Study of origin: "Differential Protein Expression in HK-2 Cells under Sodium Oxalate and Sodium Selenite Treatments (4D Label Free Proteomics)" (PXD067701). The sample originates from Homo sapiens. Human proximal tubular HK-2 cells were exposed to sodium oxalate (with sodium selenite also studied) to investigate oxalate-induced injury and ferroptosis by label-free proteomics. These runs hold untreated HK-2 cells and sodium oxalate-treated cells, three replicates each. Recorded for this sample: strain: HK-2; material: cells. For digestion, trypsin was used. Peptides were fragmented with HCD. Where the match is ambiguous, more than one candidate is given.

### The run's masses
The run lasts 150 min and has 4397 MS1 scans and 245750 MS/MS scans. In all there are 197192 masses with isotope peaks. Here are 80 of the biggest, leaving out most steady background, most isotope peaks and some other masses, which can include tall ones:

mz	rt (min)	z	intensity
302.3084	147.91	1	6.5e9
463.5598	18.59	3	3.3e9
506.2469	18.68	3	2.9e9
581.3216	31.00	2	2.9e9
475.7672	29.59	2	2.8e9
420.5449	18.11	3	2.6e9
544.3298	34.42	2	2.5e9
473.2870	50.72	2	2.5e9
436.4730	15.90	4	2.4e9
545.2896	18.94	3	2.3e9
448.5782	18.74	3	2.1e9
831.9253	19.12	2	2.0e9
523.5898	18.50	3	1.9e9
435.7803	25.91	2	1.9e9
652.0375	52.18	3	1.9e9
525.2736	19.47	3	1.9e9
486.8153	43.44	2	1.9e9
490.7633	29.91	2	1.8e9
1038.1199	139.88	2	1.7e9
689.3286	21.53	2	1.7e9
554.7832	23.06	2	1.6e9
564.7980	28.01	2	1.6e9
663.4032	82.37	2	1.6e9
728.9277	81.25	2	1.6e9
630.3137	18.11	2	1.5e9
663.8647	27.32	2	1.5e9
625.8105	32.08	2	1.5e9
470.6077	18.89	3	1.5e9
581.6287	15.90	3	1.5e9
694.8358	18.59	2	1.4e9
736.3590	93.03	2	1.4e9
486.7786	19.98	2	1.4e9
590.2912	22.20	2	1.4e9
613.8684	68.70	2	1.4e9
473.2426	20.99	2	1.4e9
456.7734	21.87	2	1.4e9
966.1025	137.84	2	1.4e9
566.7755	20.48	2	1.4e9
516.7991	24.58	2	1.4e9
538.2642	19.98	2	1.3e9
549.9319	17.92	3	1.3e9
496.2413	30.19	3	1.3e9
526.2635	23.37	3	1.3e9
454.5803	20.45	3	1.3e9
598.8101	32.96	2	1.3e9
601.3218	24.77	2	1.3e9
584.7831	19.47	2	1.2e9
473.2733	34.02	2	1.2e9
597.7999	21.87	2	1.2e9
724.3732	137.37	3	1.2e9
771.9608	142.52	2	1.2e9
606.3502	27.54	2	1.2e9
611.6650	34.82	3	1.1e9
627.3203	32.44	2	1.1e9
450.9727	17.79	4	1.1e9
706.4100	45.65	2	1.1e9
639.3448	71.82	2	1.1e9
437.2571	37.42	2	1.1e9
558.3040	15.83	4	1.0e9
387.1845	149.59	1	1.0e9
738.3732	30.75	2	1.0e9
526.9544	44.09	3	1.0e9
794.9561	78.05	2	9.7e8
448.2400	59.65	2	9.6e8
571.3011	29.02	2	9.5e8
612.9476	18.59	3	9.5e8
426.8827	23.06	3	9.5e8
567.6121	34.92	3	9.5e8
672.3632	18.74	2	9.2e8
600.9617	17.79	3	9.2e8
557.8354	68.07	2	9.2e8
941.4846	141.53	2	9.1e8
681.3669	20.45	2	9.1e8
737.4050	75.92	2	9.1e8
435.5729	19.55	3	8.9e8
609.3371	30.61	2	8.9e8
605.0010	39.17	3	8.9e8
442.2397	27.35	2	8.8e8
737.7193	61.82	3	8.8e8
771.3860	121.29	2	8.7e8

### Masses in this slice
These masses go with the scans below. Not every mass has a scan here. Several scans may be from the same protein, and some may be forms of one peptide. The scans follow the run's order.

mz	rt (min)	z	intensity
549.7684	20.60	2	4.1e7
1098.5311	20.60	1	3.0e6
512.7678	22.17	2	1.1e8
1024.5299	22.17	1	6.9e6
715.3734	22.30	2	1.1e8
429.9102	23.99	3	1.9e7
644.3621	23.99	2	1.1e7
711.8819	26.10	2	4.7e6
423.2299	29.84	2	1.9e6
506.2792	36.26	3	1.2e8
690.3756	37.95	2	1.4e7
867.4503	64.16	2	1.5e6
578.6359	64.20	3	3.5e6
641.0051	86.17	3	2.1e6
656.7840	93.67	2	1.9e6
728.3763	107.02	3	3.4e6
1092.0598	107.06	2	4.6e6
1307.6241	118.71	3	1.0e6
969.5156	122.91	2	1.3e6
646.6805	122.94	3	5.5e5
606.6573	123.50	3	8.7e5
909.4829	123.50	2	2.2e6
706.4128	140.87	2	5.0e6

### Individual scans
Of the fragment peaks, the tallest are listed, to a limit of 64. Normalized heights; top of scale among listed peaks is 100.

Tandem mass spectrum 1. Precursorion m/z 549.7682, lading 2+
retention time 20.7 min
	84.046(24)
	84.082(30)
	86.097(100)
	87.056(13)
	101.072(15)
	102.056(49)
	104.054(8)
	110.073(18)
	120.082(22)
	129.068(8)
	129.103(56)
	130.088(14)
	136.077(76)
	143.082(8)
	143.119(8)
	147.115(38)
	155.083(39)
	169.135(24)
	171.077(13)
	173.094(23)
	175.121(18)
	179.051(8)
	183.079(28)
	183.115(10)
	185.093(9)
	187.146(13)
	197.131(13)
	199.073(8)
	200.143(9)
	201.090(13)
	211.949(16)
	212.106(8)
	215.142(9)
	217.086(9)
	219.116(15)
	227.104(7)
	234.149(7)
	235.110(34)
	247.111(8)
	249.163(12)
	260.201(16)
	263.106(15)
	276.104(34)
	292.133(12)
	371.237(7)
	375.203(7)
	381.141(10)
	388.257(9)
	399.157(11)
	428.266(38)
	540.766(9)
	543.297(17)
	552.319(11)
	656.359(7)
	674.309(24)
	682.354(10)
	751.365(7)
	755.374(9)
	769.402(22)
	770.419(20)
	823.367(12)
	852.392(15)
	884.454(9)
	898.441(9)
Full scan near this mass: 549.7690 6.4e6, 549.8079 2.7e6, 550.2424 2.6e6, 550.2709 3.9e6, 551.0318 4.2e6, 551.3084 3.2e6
Proposed peptide: EAESMYQIK
How sure: 0.99
Marked peaks:
- 84.046: E-H2O immonium
- 84.082: K-NH3 immonium
- 86.097: L/I immonium
- 101.072: Q immonium
- 102.056: a1
- 104.054: M immonium
- 129.103: y1-H2O
- 130.088: y1-NH3
- 136.077: Y immonium
- 147.115: y1
- 173.094: a2
- 183.079: b2-H2O
- 201.090: b2
- 260.201: y2
- 371.237: y3-NH3
- 388.257: y3
- 399.157: b4-H2O
- 540.766: prec-H2O++
- 682.354: y5
- 769.402: y6
- 898.441: y7

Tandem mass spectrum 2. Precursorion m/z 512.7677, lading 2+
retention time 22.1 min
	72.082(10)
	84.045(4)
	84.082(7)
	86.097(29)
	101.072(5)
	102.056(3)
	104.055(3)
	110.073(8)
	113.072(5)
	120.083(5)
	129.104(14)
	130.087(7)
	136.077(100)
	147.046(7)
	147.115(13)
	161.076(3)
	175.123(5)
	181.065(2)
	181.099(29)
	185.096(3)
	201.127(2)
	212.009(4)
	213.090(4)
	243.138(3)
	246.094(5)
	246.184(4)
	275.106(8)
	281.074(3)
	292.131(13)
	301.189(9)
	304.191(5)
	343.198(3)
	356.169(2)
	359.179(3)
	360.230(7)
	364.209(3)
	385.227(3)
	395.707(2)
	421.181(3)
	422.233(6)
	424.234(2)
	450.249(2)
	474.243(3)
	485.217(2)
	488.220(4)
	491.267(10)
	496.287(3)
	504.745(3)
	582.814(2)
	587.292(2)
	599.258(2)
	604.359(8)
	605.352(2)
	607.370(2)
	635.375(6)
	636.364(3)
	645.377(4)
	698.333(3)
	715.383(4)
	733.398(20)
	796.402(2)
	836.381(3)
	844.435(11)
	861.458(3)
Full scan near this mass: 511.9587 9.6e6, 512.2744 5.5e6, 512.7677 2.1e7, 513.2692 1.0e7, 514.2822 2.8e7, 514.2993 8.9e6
Proposed peptide: YQELMNVK
How sure: 0.99
Marked peaks:
- 72.082: V immonium
- 84.045: E-H2O immonium
- 84.082: K-NH3 immonium
- 86.097: L/I immonium
- 101.072: Q immonium
- 102.056: E immonium
- 104.055: M immonium
- 129.104: y1-H2O
- 130.087: y1-NH3
- 136.077: Y immonium
- 147.115: y1
- 243.138: internal EL
- 246.094: internal MN
- 246.184: y2
- 275.106: b2-NH3
- 292.131: b2
- 343.198: y3-NH3
- 359.179: internal LMN
- 360.230: y3
- 421.181: b3
- 422.233: y7-H2O++
- 474.243: y4-NH3
- 488.220: internal ELMN
- 491.267: y4
- 604.359: y5
- 715.383: y6-H2O
- 733.398: y6
- 844.435: y7-NH3
- 861.458: y7

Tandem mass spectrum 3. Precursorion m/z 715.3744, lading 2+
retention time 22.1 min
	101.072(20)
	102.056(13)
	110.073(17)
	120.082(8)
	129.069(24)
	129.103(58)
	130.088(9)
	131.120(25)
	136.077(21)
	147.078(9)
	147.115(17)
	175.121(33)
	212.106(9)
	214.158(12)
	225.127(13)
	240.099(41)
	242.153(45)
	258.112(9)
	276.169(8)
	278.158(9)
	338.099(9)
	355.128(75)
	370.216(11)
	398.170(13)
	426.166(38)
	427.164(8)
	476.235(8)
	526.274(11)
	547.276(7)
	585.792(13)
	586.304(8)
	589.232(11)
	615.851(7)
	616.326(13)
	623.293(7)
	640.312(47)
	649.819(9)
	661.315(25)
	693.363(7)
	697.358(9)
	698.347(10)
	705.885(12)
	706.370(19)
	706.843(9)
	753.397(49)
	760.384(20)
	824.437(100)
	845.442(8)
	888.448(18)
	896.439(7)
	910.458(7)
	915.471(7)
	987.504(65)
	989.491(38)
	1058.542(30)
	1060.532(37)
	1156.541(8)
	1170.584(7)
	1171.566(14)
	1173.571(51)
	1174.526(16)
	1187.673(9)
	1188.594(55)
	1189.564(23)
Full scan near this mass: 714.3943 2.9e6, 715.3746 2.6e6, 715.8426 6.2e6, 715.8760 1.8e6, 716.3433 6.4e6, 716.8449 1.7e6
Proposed peptide: LQQATQVNAWDR
How sure: 0.99
Marked peaks:
- 101.072: Q immonium
- 175.121: y1
- 214.158: a2
- 225.127: b2-NH3
- 242.153: b2
- 370.216: b3
- 476.235: y3
- 547.276: y4
- 585.792: y10-H2O++
- 649.819: y11-H2O++
- 661.315: y5
- 706.370: prec-H2O++
- 760.384: y6
- 888.448: y7
- 989.491: y8
- 1060.532: y9
- 1170.584: y10-H2O
- 1171.566: y10-NH3
- 1188.594: y10

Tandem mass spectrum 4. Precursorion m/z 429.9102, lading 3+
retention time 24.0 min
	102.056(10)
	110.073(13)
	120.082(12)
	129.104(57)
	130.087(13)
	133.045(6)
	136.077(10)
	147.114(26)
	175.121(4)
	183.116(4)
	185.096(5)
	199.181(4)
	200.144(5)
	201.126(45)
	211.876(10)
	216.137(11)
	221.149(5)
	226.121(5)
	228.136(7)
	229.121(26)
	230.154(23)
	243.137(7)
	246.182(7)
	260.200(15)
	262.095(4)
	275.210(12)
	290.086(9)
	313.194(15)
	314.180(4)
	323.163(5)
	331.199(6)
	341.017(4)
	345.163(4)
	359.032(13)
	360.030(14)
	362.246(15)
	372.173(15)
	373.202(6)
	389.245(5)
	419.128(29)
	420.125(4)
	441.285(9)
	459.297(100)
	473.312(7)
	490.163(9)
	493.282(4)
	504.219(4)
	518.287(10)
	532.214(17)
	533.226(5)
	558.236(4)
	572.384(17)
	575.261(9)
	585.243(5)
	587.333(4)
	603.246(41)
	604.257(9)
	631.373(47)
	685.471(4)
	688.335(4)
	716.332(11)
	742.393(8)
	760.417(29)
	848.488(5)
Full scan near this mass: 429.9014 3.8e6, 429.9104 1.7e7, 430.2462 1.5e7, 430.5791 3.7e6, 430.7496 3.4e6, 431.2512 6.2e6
Proposed peptide: C[+57.0215]EEIAIIPSKK
How sure: 0.99
Marked peaks:
- 102.056: E immonium
- 129.104: y1-H2O
- 130.087: y1-NH3
- 133.045: a1
- 147.114: y1
- 221.149: y4-H2O++
- 230.154: y4++
- 275.210: y2
- 290.086: b2
- 313.194: internal PSK
- 362.246: y3
- 419.128: b3
- 441.285: y4-H2O
- 459.297: y4
- 504.219: a4
- 532.214: b4
- 572.384: y5
- 585.243: b5-H2O
- 603.246: b5
- 685.471: y6
- 716.332: b6

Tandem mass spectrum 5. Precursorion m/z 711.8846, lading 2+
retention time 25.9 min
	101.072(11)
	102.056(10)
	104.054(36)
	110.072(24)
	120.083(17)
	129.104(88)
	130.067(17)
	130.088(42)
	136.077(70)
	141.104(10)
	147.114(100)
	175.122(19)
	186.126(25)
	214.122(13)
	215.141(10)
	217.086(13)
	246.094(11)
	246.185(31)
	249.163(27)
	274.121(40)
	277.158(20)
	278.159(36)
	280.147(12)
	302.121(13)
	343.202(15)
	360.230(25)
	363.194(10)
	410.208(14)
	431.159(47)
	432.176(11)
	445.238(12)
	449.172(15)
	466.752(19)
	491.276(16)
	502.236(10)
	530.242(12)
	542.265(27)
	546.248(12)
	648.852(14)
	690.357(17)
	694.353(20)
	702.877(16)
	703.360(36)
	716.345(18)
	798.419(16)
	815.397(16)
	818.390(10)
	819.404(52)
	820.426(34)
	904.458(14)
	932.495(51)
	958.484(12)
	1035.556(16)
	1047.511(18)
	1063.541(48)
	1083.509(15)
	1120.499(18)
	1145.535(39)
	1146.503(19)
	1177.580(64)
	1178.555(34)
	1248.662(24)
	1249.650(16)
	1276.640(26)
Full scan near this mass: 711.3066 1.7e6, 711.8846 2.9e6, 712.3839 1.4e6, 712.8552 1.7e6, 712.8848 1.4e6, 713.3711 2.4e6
Compared with scan 2, this peptide measures about 398.23 Da heavier. The peaks in common include scan 2's y1, y2, y3 and y4. Moved by the same mass: that scan's b2 to 690.357 (b5 here), b3 to 819.404 (b6 here).
Proposed peptide: LREYQELMNVK
How sure: 0.99
Marked peaks:
- 101.072: Q immonium
- 102.056: E immonium
- 104.054: M immonium
- 129.104: y1-H2O
- 130.088: y1-NH3
- 136.077: Y immonium
- 147.114: y1
- 186.126: internal NV-CO
- 214.122: internal NV
- 246.094: internal MN
- 246.185: y2
- 343.202: y3-NH3
- 360.230: y3
- 410.208: b6++
- 466.752: b7++
- 491.276: y4
- 502.236: internal QELM
- 690.357: b5
- 702.877: prec-H2O++
- 703.360: prec-NH3++
- 819.404: b6
- 932.495: b7
- 1063.541: b8
- 1177.580: b9
- 1248.662: a10
- 1276.640: b10

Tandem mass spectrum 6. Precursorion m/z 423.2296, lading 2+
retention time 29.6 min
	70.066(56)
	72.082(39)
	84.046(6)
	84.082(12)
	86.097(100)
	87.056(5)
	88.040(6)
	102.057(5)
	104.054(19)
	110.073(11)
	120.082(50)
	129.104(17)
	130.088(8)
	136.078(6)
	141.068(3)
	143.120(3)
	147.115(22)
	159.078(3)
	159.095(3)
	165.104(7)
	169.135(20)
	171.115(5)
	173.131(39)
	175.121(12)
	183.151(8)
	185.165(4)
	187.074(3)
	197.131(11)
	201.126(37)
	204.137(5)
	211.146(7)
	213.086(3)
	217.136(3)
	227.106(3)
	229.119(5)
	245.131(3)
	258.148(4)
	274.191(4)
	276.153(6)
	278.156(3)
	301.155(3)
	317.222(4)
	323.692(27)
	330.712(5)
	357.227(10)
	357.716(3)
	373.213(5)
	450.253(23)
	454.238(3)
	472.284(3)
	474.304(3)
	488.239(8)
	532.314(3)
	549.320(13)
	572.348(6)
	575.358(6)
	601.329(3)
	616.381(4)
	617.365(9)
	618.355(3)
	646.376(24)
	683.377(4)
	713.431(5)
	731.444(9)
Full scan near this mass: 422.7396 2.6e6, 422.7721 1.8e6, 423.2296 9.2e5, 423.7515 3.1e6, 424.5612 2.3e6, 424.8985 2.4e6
Proposed peptide: none found

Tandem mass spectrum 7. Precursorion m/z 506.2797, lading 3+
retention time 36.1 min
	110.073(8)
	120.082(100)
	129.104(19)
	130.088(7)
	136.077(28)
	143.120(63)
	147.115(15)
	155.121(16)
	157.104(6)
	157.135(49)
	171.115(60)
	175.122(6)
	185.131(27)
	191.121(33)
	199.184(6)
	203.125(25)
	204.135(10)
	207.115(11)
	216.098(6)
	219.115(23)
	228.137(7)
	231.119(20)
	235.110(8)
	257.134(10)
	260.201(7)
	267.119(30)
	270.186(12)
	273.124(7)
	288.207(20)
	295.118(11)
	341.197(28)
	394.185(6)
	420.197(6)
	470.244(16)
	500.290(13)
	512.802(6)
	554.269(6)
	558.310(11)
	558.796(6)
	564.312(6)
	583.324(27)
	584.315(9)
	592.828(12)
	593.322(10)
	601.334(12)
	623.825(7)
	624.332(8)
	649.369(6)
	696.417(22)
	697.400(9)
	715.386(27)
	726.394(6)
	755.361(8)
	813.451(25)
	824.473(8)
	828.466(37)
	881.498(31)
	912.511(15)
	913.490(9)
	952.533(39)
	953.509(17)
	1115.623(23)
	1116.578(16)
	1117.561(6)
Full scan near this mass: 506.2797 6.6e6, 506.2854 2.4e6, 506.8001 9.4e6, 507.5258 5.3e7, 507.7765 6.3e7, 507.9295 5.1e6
Proposed peptide: no peptide assigned

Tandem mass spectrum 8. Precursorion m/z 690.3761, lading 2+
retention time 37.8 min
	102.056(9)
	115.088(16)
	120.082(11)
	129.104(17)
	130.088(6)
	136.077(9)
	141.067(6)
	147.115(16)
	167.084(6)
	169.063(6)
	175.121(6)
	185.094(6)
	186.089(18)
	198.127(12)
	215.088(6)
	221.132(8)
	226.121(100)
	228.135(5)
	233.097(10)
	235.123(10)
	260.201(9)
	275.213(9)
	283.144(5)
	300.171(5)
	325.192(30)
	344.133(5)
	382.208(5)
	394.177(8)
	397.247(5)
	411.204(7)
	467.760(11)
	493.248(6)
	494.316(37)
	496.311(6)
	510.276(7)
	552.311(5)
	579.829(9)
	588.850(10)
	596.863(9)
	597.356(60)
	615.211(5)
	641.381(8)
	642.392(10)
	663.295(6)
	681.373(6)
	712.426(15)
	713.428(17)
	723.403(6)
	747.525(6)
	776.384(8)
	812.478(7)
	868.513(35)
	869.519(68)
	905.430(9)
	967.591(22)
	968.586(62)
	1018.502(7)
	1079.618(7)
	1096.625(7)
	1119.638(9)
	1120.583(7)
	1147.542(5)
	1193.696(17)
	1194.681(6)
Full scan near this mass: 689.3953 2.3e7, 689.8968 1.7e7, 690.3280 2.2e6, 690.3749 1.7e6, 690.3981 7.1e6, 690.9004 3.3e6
Proposed peptide: EMENEFVLIKK
How sure: 0.55
Marked peaks:
- 102.056: a1
- 120.082: F immonium
- 129.104: y1-H2O
- 130.088: y1-NH3
- 147.115: y1
- 233.097: a2
- 275.213: y2
- 615.211: b5-H2O
- 681.373: prec-H2O++
- 747.525: y6
- 1119.638: y9

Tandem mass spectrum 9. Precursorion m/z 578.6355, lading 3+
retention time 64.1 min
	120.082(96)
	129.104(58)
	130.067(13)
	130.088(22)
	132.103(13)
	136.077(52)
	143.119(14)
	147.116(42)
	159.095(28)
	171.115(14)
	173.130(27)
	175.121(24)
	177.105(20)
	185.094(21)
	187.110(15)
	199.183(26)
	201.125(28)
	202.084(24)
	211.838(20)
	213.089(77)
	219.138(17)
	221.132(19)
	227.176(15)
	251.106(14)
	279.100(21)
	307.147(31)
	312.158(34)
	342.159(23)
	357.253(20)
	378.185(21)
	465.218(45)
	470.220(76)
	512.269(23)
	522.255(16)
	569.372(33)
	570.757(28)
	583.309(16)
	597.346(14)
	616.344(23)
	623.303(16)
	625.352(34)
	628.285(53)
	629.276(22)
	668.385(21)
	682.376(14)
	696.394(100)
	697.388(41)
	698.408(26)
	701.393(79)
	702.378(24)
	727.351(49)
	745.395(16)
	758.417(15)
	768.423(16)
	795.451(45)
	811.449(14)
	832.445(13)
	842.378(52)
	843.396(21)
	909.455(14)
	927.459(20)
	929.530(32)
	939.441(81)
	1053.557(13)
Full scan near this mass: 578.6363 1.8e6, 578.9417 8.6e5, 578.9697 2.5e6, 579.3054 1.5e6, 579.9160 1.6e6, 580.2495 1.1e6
Proposed peptide: FGHIGIAVPDVYSAC[+57.0215]K
How sure: 0.99
Marked peaks:
- 120.082: F immonium
- 129.104: y1-H2O
- 130.088: y1-NH3
- 136.077: Y immonium
- 143.119: internal IG-CO
- 147.116: y1
- 171.115: internal IG
- 177.105: a2
- 185.094: internal PD-CO
- 213.089: internal PD
- 251.106: internal YS
- 307.147: y2
- 312.158: internal VPD
- 342.159: b3
- 378.185: y3
- 465.218: y4
- 470.220: y8++
- 512.269: b5
- 625.352: b6
- 628.285: y5
- 696.394: b7
- 727.351: y6
- 795.451: b8
- 842.378: y7
- 939.441: y8

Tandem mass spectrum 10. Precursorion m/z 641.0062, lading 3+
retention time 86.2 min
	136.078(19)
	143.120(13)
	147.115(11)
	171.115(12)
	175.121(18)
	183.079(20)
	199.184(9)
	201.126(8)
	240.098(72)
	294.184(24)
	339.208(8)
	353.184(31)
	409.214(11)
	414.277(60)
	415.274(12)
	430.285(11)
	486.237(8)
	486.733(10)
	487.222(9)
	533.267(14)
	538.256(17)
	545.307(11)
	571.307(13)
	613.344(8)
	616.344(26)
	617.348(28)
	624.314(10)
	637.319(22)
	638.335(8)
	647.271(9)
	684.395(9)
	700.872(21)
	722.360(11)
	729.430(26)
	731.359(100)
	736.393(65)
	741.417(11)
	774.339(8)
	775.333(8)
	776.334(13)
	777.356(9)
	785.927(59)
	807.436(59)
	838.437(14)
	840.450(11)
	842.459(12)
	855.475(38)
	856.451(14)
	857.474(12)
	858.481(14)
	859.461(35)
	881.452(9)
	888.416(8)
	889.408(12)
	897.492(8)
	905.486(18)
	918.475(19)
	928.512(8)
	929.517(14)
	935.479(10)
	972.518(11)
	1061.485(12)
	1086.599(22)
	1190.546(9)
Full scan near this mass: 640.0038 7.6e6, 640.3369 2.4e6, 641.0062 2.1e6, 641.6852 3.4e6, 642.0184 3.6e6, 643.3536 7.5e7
Proposed peptide: KLEAELGNMQGLVEDFK
How sure: 0.99
Marked peaks:
- 147.115: y1
- 294.184: y2
- 409.214: y3
- 538.256: y4
- 571.307: b5
- 637.319: y5
- 684.395: b6
- 731.359: y13-H2O++
- 741.417: b7
- 807.436: y7
- 838.437: b8-NH3
- 855.475: b8
- 888.416: y16-NH3++
- 918.475: y8-NH3
- 935.479: y8

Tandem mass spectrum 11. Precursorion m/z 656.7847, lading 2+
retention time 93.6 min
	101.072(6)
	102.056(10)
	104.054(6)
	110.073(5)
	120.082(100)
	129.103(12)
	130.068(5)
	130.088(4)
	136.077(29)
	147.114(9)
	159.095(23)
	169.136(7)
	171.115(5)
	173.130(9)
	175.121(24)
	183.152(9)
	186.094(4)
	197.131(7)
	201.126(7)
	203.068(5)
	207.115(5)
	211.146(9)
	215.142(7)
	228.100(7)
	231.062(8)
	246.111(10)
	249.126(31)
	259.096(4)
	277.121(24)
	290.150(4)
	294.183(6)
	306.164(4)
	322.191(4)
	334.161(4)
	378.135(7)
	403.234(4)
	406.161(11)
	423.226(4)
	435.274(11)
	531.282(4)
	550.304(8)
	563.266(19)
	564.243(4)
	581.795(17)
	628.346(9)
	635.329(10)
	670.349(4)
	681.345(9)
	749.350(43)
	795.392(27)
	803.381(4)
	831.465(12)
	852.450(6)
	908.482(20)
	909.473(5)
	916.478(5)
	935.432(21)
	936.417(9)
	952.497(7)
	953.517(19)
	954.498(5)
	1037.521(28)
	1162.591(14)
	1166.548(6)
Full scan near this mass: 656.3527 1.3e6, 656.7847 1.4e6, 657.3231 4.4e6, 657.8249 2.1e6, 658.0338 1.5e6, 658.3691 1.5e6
Proposed peptide: DDFWWC[+57.0215]IDR
How sure: 0.99
Marked peaks:
- 120.082: F immonium
- 159.095: W immonium
- 175.121: y1
- 203.068: a2
- 231.062: b2
- 290.150: y2
- 378.135: b3
- 403.234: y3
- 563.266: y4
- 749.350: y5
- 935.432: y6

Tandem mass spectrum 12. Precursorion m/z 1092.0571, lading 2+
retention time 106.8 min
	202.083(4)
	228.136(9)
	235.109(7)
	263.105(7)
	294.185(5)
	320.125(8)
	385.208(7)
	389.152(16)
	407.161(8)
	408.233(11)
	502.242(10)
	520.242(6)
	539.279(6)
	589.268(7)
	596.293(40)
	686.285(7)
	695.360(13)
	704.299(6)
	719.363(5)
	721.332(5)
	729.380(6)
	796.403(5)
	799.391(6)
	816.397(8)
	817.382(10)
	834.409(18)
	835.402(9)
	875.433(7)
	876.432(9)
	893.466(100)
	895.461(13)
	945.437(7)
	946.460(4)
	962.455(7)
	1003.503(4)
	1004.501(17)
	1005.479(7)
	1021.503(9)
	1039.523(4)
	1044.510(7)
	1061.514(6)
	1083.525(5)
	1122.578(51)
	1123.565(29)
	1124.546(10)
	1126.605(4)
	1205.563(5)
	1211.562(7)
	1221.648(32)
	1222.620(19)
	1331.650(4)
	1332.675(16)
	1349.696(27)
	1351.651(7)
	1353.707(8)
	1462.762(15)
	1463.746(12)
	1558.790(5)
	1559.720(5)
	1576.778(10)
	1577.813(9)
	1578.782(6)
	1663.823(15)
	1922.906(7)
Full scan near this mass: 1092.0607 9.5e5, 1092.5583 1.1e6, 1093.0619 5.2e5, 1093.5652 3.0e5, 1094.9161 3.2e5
Proposed peptide: DFGSLSNLQVTQPTVGMNFK
How sure: 0.99
Marked peaks:
- 202.083: internal SN
- 228.136: internal NL
- 235.109: a2
- 263.105: b2
- 294.185: y2
- 320.125: b3
- 389.152: b4-H2O
- 407.161: b4
- 408.233: y3
- 502.242: b5-H2O
- 520.242: b5
- 539.279: y4
- 589.268: b6-H2O
- 596.293: y5
- 695.360: y6
- 704.299: b7-NH3
- 721.332: b7
- 796.403: y7
- 816.397: b8-H2O
- 817.382: b8-NH3
- 834.409: b8
- 875.433: y8-H2O
- 876.432: y8-NH3
- 893.466: y8
- 945.437: b9-NH3
- 962.455: b9
- 1003.503: y9-H2O
- 1004.501: y9-NH3
- 1021.503: y9
- 1044.510: b10-NH3
- 1061.514: b10
- 1083.525: prec-NH3++
- 1122.578: y10
- 1221.648: y11
- 1332.675: y12-NH3
- 1349.696: y12
- 1462.762: y13
- 1558.790: y14-H2O
- 1663.823: y15

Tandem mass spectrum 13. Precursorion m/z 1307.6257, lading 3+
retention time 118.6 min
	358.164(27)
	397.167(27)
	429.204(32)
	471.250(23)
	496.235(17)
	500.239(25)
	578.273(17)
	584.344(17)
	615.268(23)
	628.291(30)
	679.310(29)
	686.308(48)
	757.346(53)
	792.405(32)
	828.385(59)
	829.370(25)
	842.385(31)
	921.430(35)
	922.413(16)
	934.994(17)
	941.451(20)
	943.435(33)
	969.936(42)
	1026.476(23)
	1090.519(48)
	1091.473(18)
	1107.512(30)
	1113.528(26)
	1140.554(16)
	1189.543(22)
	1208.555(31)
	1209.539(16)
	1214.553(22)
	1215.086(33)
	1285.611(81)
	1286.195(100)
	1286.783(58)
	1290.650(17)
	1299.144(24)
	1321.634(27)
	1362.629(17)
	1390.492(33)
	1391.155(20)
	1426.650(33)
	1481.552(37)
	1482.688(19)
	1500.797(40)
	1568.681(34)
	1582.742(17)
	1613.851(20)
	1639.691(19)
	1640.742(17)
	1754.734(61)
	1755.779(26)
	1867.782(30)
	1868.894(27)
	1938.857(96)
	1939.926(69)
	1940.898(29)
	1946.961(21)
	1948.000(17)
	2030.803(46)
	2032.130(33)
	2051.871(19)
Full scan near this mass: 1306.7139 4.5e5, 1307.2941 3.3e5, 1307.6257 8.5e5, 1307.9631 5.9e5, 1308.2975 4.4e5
Proposed peptide: DLEAADAAALQAGN[+0.9840]GEEEILPHC[+57.0215]NLQVFTYTC[+57.0215]DVGK
How sure: 0.50
Competing matches: DLEAADAAALQAGNGEEEILPHC[+57.0215]N[+0.9840]LQVFTYTC[+57.0215]DVGK 0.10
Marked peaks under the best match:
- 358.164: b3
- 429.204: b4
- 500.239: b5
- 578.273: y5
- 615.268: b6
- 679.310: y6
- 686.308: b7
- 757.346: b8
- 828.385: b9
- 842.385: y7
- 921.430: y15++
- 941.451: b10
- 943.435: y8
- 969.936: y16++
- 1026.476: y17++
- 1140.554: b12
- 1189.543: y10
- 1362.629: y23++
- 1391.155: y24++
- 1426.650: y25++
- 1582.742: y28++
- 1938.857: y16

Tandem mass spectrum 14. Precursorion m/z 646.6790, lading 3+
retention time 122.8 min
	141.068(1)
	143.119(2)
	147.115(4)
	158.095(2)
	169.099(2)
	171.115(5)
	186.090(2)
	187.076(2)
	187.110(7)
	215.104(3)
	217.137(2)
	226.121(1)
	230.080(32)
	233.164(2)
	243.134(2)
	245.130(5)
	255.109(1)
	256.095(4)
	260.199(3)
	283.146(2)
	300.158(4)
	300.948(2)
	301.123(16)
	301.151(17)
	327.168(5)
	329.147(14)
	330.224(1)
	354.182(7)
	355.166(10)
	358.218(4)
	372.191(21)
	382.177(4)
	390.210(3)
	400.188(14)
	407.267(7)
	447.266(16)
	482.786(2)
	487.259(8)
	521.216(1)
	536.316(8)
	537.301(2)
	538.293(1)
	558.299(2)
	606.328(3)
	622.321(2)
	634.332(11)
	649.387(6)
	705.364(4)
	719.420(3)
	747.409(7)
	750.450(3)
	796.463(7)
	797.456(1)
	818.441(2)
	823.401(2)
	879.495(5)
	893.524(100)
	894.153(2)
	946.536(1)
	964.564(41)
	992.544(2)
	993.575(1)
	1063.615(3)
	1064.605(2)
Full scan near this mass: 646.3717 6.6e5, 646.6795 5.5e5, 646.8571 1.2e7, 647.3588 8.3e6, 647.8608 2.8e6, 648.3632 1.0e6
Proposed peptide: FPSNPNAHIYLYNFLK
How sure: 0.90
Marked peaks:
- 147.115: y1
- 217.137: a2
- 245.130: b2
- 260.199: y2
- 407.267: y3
- 537.301: y8++
- 797.456: y6

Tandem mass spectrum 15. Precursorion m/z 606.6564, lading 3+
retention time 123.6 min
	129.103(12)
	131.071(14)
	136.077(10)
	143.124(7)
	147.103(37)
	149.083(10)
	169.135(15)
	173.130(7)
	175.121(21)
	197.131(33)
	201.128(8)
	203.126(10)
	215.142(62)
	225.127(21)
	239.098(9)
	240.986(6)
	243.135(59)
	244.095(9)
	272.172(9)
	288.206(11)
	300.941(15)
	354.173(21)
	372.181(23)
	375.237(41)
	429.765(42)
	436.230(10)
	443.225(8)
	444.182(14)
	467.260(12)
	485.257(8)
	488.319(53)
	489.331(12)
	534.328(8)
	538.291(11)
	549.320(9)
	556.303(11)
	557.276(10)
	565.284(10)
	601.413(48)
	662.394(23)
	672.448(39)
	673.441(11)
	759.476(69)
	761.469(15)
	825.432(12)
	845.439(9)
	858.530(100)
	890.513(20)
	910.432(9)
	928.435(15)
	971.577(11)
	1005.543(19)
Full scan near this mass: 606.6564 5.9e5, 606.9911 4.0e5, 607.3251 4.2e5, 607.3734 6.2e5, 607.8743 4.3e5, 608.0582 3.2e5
Proposed peptide: EIEIAEQDMSALISLR
How sure: 0.99
Marked peaks:
- 175.121: y1
- 215.142: a2
- 225.127: b2-H2O
- 243.135: b2
- 244.095: internal QD
- 288.206: y2
- 354.173: b3-H2O
- 372.181: b3
- 375.237: y3
- 467.260: b4-H2O
- 485.257: b4
- 488.319: y4
- 538.291: b5-H2O
- 556.303: b5
- 601.413: y5
- 672.448: y6
- 759.476: y7
- 890.513: y8
- 910.432: b8-H2O
- 928.435: b8
- 1005.543: y9

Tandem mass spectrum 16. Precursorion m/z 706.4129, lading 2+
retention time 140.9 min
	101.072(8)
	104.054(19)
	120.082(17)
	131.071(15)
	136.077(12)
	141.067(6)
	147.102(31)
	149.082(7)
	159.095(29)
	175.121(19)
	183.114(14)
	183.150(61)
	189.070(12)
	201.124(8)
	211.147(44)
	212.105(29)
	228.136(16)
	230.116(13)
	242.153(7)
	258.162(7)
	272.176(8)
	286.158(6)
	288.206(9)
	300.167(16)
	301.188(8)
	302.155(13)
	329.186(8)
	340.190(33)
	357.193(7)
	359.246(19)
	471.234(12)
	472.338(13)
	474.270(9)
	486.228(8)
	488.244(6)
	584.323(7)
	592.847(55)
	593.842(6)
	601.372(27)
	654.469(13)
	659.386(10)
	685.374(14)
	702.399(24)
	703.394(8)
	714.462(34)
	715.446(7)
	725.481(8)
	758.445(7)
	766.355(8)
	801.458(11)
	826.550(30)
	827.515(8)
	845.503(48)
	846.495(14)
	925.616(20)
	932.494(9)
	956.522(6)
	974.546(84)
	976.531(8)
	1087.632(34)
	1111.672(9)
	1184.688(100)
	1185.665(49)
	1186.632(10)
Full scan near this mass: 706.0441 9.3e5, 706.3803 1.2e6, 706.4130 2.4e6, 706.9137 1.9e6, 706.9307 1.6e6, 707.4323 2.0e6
Proposed peptide: GAVPLEMLEIALR
How sure: 0.99
Marked peaks:
- 101.072: a2
- 104.054: M immonium
- 175.121: y1
- 228.136: b3
- 288.206: y2
- 340.190: internal PLE
- 359.246: y3
- 471.234: internal PLEM
- 584.323: internal PLEML
- 592.847: y10++
- 601.372: y5
- 714.462: y6
- 845.503: y7
- 974.546: y8
- 1087.632: y9
- 1184.688: y10

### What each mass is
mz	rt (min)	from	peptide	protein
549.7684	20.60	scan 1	EAESMYQIK	KRT8 (or a close relative)
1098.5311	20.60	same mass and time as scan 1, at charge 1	EAESMYQIK	KRT8 (or a close relative)
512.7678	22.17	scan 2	YQELMNVK	KRT8 (or a close relative)
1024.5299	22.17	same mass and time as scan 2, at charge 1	YQELMNVK	KRT8 (or a close relative)
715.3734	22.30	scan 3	LQQATQVNAWDR	NUP62
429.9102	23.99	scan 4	C[+57.0215]EEIAIIPSKK	RPS17
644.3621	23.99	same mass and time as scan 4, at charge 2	C[+57.0215]EEIAIIPSKK	RPS17
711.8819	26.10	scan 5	LREYQELMNVK	KRT8 (or a close relative)
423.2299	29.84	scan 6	unknown	-
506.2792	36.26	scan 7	unknown	-
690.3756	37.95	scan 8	EMENEFVLIKK (uncertain)	KRT8 (or a close relative), if the peptide is right
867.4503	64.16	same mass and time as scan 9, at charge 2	FGHIGIAVPDVYSAC[+57.0215]K	GLO1
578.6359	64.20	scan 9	FGHIGIAVPDVYSAC[+57.0215]K	GLO1
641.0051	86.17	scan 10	KLEAELGNMQGLVEDFK	KRT8 (or a close relative)
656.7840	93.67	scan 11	DDFWWC[+57.0215]IDR	AHCYL1 (or a close relative)
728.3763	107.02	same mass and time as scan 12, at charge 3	DFGSLSNLQVTQPTVGMNFK	RPS17
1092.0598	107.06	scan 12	DFGSLSNLQVTQPTVGMNFK	RPS17
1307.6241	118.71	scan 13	DLEAADAAALQAGN[+0.9840]GEEEILPHC[+57.0215]NLQVFTYTC[+57.0215]DVGK (only a guess)	RDH10, if the peptide is right
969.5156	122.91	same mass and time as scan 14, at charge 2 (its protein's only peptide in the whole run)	FPSNPNAHIYLYNFLK	TAF1A (rests on one peptide)
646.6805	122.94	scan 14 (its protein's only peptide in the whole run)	FPSNPNAHIYLYNFLK	TAF1A (rests on one peptide)
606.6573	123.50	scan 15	EIEIAEQDMSALISLR	AHCYL1
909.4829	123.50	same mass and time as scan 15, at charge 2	EIEIAEQDMSALISLR	AHCYL1
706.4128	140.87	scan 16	GAVPLEMLEIALR	TTK

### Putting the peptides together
- Scans 1, 2, 5 and 10: 4 peptides of Keratin, type II cytoskeletal 8 (KRT8, P05787). These scans cover residues 160-176, 277-285 and 371-381 of its 483 residues. 1 of the peptides could also come from a close relative. Scan 8 may belong here too.
- Scans 4 and 12: 2 peptides of Small ribosomal subunit protein eS17 (RPS17, P08708). These scans cover residues 35-45 and 110-129 of its 135 residues.
- Scans 11 and 15: 2 peptides of S-adenosylhomocysteine hydrolase-like protein 1 (AHCYL1, O43865). These scans cover residues 119-134 and 206-214 of its 530 residues. 1 of the peptides could also come from a close relative.